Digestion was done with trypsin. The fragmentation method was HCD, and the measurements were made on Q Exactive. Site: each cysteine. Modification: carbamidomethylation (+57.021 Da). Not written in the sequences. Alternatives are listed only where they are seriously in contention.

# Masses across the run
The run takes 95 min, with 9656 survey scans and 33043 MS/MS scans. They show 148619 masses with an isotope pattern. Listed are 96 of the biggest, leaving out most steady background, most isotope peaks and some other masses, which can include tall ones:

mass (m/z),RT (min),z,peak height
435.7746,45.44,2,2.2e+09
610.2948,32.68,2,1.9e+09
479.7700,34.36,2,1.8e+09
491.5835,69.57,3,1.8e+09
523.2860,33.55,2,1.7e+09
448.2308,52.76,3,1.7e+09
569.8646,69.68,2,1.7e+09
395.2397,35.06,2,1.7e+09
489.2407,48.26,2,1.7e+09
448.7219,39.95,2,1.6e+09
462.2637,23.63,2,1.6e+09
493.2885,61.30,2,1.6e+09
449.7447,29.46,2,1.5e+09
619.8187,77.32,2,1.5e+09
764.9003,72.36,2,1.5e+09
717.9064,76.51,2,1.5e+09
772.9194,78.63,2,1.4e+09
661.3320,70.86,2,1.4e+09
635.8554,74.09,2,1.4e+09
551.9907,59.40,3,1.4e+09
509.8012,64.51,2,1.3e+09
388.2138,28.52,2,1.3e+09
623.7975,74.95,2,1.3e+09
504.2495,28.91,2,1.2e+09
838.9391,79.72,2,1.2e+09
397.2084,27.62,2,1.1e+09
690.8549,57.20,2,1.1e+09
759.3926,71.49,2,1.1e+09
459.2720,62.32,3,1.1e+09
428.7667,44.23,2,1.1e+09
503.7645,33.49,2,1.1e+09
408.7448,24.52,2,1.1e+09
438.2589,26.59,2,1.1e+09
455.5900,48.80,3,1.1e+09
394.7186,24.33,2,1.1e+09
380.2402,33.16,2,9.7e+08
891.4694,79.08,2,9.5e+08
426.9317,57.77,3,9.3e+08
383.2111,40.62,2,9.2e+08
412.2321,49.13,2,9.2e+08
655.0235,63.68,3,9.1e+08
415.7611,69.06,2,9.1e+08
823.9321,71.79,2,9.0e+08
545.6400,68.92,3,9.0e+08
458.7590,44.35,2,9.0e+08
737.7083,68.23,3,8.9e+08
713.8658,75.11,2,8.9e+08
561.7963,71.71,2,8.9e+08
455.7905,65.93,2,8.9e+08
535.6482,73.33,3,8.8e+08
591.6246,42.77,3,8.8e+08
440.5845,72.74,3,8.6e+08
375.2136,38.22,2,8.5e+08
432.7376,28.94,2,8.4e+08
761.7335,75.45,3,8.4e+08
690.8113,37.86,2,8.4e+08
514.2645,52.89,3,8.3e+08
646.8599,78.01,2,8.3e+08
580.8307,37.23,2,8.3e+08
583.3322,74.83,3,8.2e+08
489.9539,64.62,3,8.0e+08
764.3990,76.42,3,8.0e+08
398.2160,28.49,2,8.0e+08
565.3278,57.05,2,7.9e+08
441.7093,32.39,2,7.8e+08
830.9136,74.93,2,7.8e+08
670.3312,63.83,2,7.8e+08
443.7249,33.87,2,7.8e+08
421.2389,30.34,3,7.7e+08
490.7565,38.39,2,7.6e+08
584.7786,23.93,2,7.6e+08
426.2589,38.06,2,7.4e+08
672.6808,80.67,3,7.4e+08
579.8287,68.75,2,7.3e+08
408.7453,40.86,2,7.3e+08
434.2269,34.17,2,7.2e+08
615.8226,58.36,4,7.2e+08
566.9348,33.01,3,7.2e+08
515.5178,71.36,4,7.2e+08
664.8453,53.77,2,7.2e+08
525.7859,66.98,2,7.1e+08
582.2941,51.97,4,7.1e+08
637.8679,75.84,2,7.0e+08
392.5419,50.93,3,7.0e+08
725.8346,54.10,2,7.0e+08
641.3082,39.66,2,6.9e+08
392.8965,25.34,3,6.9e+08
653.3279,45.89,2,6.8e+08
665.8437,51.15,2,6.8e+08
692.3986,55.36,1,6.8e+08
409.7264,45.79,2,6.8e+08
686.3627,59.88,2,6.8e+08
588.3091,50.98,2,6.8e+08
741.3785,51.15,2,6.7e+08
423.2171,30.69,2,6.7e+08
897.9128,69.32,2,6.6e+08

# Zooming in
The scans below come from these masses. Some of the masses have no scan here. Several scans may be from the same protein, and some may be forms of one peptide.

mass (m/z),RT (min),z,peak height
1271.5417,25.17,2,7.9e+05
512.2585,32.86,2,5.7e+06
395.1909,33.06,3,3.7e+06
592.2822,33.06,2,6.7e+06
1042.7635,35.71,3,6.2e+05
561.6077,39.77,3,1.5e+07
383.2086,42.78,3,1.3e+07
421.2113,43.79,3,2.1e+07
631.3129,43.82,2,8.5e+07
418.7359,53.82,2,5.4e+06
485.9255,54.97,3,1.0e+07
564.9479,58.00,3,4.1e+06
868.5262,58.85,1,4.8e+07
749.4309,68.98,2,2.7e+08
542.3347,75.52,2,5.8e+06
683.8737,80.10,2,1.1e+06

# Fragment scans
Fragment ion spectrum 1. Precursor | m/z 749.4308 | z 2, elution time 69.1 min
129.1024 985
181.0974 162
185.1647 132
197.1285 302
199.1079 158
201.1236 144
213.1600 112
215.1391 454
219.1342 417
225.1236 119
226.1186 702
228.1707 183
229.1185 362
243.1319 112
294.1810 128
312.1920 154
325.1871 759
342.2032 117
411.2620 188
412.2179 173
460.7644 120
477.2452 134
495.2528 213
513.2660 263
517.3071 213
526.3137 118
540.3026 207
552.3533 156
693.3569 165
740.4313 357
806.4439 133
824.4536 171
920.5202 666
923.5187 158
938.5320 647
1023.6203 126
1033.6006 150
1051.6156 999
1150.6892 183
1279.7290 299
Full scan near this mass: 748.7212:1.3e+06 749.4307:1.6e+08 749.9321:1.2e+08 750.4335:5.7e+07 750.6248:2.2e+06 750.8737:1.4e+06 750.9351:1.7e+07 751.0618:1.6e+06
What it could be: {"KVPQVSTPTLVEIS": "99%"}
Fragment annotation:
m/z 181.0974: internal TP-H2O
m/z 185.1647: internal LV-CO
m/z 197.1285: internal VP
m/z 199.1079: internal TP
m/z 201.1236: y2-H2O
m/z 213.1600: internal LV
m/z 215.1391: internal TL
m/z 219.1342: y2
m/z 225.1236: internal EI-H2O
m/z 226.1186: internal PQ
m/z 228.1707: b2
m/z 229.1185: internal VE
m/z 243.1319: internal EI
m/z 294.1810: internal PTL-H2O
m/z 312.1920: internal PTL
m/z 325.1871: internal VPQ
m/z 342.2032: internal LVE
m/z 411.2620: internal PTLV
m/z 412.2179: internal PQVS
m/z 460.7644: b9-H2O^2+
m/z 513.2660: internal PQVST
m/z 517.3071: b10-H2O^2+
m/z 526.3137: b10^2+
m/z 540.3026: internal PTLVE
m/z 552.3533: b5
m/z 740.4313: b7
m/z 920.5202: b9-H2O
m/z 938.5320: b9
m/z 1023.6203: a10
m/z 1033.6006: b10-H2O
m/z 1051.6156: b10
m/z 1150.6892: b11
m/z 1279.7290: b12

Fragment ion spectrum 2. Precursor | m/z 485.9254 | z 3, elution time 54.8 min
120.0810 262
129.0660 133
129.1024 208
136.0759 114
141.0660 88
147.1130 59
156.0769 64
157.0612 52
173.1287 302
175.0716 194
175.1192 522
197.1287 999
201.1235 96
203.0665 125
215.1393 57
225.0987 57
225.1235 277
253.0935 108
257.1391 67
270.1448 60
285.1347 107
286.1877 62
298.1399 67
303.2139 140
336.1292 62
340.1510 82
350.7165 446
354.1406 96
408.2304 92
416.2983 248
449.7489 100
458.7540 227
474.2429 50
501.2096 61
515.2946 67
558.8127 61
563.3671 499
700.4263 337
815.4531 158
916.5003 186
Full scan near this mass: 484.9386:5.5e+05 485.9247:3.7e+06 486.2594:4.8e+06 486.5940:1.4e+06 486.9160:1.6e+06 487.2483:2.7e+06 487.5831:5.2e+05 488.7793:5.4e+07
What it could be: no confident match

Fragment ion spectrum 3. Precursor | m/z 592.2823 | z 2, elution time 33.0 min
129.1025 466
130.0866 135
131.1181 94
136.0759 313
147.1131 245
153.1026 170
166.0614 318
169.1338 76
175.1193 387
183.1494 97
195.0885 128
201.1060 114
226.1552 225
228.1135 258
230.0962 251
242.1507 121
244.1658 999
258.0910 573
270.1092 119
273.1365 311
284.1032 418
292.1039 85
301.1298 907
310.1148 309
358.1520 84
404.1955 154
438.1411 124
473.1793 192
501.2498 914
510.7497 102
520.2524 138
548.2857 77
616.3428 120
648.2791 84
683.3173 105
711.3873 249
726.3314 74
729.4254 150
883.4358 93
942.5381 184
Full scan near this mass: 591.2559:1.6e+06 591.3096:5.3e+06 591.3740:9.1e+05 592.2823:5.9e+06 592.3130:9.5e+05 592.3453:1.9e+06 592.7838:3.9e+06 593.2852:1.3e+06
What it could be: {"YHGDPIPCPK": "99%"}
Fragment annotation:
m/z 129.1025: y1-H2O
m/z 130.0866: y1-NH3
m/z 136.0759: immonium Y
m/z 147.1131: y1
m/z 195.0885: internal HG
m/z 226.1552: y2-H2O
m/z 230.0962: internal PC-CO
m/z 244.1658: y2
m/z 258.0910: internal PC
m/z 270.1092: internal GDP
m/z 273.1365: a2
m/z 301.1298: b2
m/z 310.1148: internal HGD
m/z 358.1520: b3
m/z 404.1955: y3
m/z 473.1793: b4
m/z 501.2498: y4
m/z 510.7497: y9^2+
m/z 683.3173: b6
m/z 711.3873: y6
m/z 883.4358: y8

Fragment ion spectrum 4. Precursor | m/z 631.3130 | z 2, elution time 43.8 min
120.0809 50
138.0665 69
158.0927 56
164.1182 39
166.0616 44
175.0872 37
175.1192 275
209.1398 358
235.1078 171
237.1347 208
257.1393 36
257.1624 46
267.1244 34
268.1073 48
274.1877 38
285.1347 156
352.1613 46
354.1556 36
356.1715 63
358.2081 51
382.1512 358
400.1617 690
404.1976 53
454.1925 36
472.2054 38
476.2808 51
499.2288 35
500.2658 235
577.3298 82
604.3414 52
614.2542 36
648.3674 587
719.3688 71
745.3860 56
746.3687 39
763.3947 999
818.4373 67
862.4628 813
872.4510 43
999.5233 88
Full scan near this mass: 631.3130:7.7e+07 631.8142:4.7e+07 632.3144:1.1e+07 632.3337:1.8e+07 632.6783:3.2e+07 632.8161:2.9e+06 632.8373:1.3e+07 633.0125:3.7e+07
What it could be: {"DFHVDATTTVR": "99%"}
Fragment annotation:
m/z 120.0809: immonium F
m/z 158.0927: y1-NH3
m/z 175.1192: y1
m/z 209.1398: internal HV-CO
m/z 235.1078: a2
m/z 237.1347: internal HV
m/z 257.1393: internal FH-CO
m/z 257.1624: y2-NH3
m/z 274.1877: y2
m/z 285.1347: internal FH
m/z 352.1613: internal HVD
m/z 358.2081: y3-NH3
m/z 382.1512: b3-H2O
m/z 400.1617: b3
m/z 476.2808: y4
m/z 499.2288: b4
m/z 500.2658: y9^2+
m/z 577.3298: y5
m/z 614.2542: b5
m/z 648.3674: y6
m/z 745.3860: y7-H2O
m/z 746.3687: y7-NH3
m/z 763.3947: y7
m/z 862.4628: y8
m/z 999.5233: y9

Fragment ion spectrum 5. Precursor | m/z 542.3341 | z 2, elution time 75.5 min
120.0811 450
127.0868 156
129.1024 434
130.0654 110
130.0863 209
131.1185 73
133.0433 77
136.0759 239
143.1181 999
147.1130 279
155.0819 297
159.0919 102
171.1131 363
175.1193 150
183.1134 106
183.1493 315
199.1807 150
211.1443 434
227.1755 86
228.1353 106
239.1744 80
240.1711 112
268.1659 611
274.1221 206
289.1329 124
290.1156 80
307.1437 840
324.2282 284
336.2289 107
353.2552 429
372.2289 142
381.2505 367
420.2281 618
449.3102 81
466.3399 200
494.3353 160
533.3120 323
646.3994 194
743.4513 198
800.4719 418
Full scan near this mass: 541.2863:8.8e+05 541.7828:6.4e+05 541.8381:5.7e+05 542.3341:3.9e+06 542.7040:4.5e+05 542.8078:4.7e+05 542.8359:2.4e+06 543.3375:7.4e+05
What it could be: {"GLIGPLIICK": "50%", "GLIGPLLICK": "50%"}
Fragment annotation for the first candidate:
m/z 127.0868: internal GP-CO
m/z 129.1024: y1-H2O
m/z 130.0863: y1-NH3
m/z 133.0433: immonium C(cam)
m/z 143.1181: a2
m/z 147.1130: y1
m/z 155.0819: internal GP
m/z 171.1131: b2
m/z 183.1493: internal PL-CO
m/z 199.1807: internal LI-CO
m/z 211.1443: internal PL
m/z 227.1755: internal LI
m/z 268.1659: internal IGP
m/z 274.1221: internal IC
m/z 289.1329: y2-H2O
m/z 290.1156: y2-NH3
m/z 307.1437: y2
m/z 324.2282: internal PLI
m/z 372.2289: y6^2+
m/z 381.2505: internal LIGP
m/z 420.2281: y3
m/z 533.3120: y4
m/z 646.3994: y5
m/z 743.4513: y6
m/z 800.4719: y7

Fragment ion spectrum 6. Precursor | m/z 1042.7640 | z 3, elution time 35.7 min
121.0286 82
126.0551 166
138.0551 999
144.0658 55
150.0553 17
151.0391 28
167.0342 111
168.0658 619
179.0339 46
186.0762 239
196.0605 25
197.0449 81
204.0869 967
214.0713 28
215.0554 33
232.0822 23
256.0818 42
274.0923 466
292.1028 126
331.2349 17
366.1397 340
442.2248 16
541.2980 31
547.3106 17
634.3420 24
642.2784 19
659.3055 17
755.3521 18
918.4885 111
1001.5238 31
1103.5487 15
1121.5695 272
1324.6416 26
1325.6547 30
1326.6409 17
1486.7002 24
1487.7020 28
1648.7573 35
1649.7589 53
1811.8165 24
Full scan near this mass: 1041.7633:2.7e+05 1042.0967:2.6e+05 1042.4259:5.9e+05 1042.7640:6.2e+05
What it could be: {"ANVSSEALK with an N-glycan of about 2206 Da, composition not settled, taking the precursor as the M+2 isotope peak": "90%"}
Fragment annotation:
m/z 138.0551: oxonium HexNAc fragment
m/z 144.0658: oxonium HexNAc fragment
m/z 168.0658: oxonium HexNAc-2H2O
m/z 186.0762: oxonium HexNAc-H2O
m/z 204.0869: oxonium HexNAc
m/z 274.0923: oxonium NeuAc-H2O
m/z 292.1028: oxonium NeuAc
m/z 331.2349: y3
m/z 366.1397: oxonium HexHexNAc
m/z 442.2248: Y2^3+
m/z 547.3106: y5
m/z 634.3420: y6
m/z 642.2784: b7-NH3
m/z 659.3055: b7
m/z 755.3521: b8-NH3
m/z 918.4885: Y0
m/z 1121.5695: Y1
m/z 1324.6416: Y2
m/z 1325.6547: Y2 isotope
m/z 1486.7002: Y3
m/z 1487.7020: Y3 isotope
m/z 1648.7573: Y4
m/z 1649.7589: Y4 isotope

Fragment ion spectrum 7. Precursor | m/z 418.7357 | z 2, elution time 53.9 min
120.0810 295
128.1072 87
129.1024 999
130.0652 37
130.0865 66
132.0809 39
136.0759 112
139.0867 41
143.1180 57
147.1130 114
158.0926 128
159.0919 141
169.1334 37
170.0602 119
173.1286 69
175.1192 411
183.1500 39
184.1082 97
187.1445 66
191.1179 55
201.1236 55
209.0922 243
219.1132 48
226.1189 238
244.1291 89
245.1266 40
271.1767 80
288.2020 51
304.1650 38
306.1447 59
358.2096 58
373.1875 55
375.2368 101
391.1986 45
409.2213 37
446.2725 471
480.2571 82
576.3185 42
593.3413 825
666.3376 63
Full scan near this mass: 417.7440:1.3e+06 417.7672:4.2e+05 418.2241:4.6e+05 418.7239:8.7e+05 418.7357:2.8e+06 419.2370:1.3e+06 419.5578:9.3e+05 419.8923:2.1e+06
What it could be: none found

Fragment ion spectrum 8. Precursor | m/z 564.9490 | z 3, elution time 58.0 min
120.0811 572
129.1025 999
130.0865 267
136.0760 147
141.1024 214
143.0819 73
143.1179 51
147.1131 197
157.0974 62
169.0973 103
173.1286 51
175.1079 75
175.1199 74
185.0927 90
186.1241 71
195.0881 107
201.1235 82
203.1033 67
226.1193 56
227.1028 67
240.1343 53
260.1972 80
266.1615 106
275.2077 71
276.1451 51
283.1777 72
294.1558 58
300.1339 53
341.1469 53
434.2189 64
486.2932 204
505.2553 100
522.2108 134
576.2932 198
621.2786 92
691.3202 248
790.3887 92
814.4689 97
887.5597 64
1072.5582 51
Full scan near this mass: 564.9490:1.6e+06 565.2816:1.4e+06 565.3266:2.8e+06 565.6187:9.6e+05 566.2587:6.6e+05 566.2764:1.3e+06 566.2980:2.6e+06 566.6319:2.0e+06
What it could be: {"[+26.0157]-DWHGVPGKVDAAMAGR": "75%"}
Fragment annotation:
m/z 175.1199: y1
m/z 283.1777: internal PGK
m/z 294.1558: internal HGV
m/z 300.1339: a2
m/z 434.2189: y4
m/z 505.2553: y5
m/z 522.2108: b4
m/z 576.2932: y6
m/z 621.2786: b5
m/z 691.3202: y7
m/z 790.3887: y8
m/z 1072.5582: y11

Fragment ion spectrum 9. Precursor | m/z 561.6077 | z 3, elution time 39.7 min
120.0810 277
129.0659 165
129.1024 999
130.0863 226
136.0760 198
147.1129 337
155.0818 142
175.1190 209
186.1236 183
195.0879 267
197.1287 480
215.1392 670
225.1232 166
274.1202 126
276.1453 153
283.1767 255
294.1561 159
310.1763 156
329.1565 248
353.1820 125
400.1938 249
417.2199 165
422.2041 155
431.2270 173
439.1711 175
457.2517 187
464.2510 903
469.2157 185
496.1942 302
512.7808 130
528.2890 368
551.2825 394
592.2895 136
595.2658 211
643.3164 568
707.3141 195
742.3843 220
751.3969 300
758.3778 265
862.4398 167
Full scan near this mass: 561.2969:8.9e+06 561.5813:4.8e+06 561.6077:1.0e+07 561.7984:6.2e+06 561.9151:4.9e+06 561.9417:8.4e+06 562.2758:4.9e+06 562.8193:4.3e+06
What it could be: {"DWHGVPGKVDAAM[+15.9949]AGR": "90%"}
Fragment annotation:
m/z 175.1190: y1
m/z 274.1202: a2
m/z 439.1711: b3
m/z 457.2517: y5-CH4SO
m/z 496.1942: b4
m/z 528.2890: y6-CH4SO
m/z 592.2895: y6
m/z 595.2658: b5
m/z 643.3164: y7-CH4SO
m/z 707.3141: y7
m/z 742.3843: y8-CH4SO

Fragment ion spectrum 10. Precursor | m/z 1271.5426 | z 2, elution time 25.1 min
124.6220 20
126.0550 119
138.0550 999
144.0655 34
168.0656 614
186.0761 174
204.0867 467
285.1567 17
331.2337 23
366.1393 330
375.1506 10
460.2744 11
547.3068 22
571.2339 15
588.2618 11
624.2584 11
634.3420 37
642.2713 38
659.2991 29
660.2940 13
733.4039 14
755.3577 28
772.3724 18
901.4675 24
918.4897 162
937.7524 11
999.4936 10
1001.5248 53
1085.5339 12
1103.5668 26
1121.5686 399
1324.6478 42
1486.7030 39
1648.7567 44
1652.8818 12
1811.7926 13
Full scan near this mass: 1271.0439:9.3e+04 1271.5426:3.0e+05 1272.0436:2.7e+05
What it could be: {"AN[+1622.5816]VSSEALK isolated at M+1": "90%"}
Fragment annotation:
m/z 138.0550: oxonium HexNAc fragment
m/z 144.0655: oxonium HexNAc fragment
m/z 168.0656: oxonium HexNAc-2H2O
m/z 186.0761: oxonium HexNAc-H2O
m/z 204.0867: oxonium HexNAc
m/z 285.1567: b3
m/z 331.2337: y3
m/z 366.1393: oxonium HexHexNAc
m/z 375.1506: internal SSEA
m/z 460.2744: y4
m/z 547.3068: y5
m/z 571.2339: b6-NH3
m/z 588.2618: b6
m/z 634.3420: y6
m/z 642.2713: b7-NH3
m/z 659.2991: b7
m/z 733.4039: y7
m/z 755.3577: b8-NH3
m/z 772.3724: b8
m/z 918.4897: Y0
m/z 1121.5686: Y1
m/z 1324.6478: Y2
m/z 1486.7030: Y3
m/z 1648.7567: Y4

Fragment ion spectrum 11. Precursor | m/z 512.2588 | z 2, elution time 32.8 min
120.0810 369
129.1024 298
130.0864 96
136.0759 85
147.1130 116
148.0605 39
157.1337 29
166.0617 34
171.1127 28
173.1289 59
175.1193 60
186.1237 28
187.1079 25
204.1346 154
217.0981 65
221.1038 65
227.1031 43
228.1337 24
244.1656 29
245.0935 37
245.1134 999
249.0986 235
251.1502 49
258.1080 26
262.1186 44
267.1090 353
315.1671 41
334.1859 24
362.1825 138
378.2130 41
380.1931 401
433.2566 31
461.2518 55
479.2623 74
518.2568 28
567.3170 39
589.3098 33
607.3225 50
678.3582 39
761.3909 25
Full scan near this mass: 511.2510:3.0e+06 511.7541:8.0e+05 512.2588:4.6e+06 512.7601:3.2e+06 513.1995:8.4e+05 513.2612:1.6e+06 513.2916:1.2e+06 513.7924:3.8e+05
What it could be: {"EHLVQATPE": "99%"}
Fragment annotation:
m/z 148.0605: y1
m/z 227.1031: y2-H2O
m/z 228.1337: internal VQ
m/z 245.1134: y2
m/z 249.0986: b2-H2O
m/z 251.1502: internal HL
m/z 267.1090: b2
m/z 362.1825: b3-H2O
m/z 380.1931: b3
m/z 461.2518: b4-H2O
m/z 479.2623: b4
m/z 589.3098: b5-H2O
m/z 607.3225: b5
m/z 678.3582: b6
m/z 761.3909: b7-H2O

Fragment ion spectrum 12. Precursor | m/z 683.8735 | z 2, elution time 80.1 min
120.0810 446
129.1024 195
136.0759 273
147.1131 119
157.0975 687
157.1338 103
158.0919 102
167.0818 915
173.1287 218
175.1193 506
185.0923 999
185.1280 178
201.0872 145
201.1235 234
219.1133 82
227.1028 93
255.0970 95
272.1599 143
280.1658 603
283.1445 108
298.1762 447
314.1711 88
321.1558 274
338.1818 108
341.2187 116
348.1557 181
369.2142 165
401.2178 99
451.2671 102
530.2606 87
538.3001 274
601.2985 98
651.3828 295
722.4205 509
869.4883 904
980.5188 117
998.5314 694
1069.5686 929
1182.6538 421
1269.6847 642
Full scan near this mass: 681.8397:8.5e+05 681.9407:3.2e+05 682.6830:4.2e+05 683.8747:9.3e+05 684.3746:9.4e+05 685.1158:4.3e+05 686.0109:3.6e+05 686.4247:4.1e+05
What it could be: {"PSLAEFALSLYR": "99%"}
Fragment annotation:
m/z 120.0810: immonium F
m/z 136.0759: immonium Y
m/z 157.0975: a2
m/z 157.1338: internal LA-CO
m/z 158.0919: y1-NH3
m/z 167.0818: b2-H2O
m/z 173.1287: internal SL-CO
m/z 175.1193: y1
m/z 185.0923: b2
m/z 185.1280: internal LA
m/z 201.0872: internal AE
m/z 201.1235: internal SL
m/z 219.1133: internal FA
m/z 272.1599: internal SLA
m/z 280.1658: b3-H2O
m/z 298.1762: b3
m/z 314.1711: internal LAE
m/z 321.1558: y2-NH3
m/z 338.1818: y2
m/z 341.2187: a4
m/z 348.1557: internal AEF
m/z 369.2142: b4
m/z 451.2671: y3
m/z 538.3001: y4
m/z 651.3828: y5
m/z 722.4205: y6
m/z 869.4883: y7
m/z 980.5188: y8-H2O
m/z 998.5314: y8
m/z 1069.5686: y9
m/z 1182.6538: y10
m/z 1269.6847: y11

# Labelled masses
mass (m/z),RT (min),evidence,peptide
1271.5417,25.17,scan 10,AN[+1622.5816]VSSEALK isolated at M+1
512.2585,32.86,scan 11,EHLVQATPE
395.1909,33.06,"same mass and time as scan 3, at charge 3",YHGDPIPCPK
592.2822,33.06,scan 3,YHGDPIPCPK
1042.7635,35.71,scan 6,"ANVSSEALK with an N-glycan of about 2206 Da, composition not settled, taking the precursor as the M+2 isotope peak"
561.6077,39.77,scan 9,DWHGVPGKVDAAM[+15.9949]AGR
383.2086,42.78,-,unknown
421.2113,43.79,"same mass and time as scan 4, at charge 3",DFHVDATTTVR
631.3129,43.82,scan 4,DFHVDATTTVR
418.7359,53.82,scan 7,unknown
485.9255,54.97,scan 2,unknown
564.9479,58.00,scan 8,[+26.0157]-DWHGVPGKVDAAMAGR (uncertain)
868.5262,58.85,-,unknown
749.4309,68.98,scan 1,KVPQVSTPTLVEIS
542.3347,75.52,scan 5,GLIGPLIICK (I or L uncertain)
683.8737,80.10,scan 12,PSLAEFALSLYR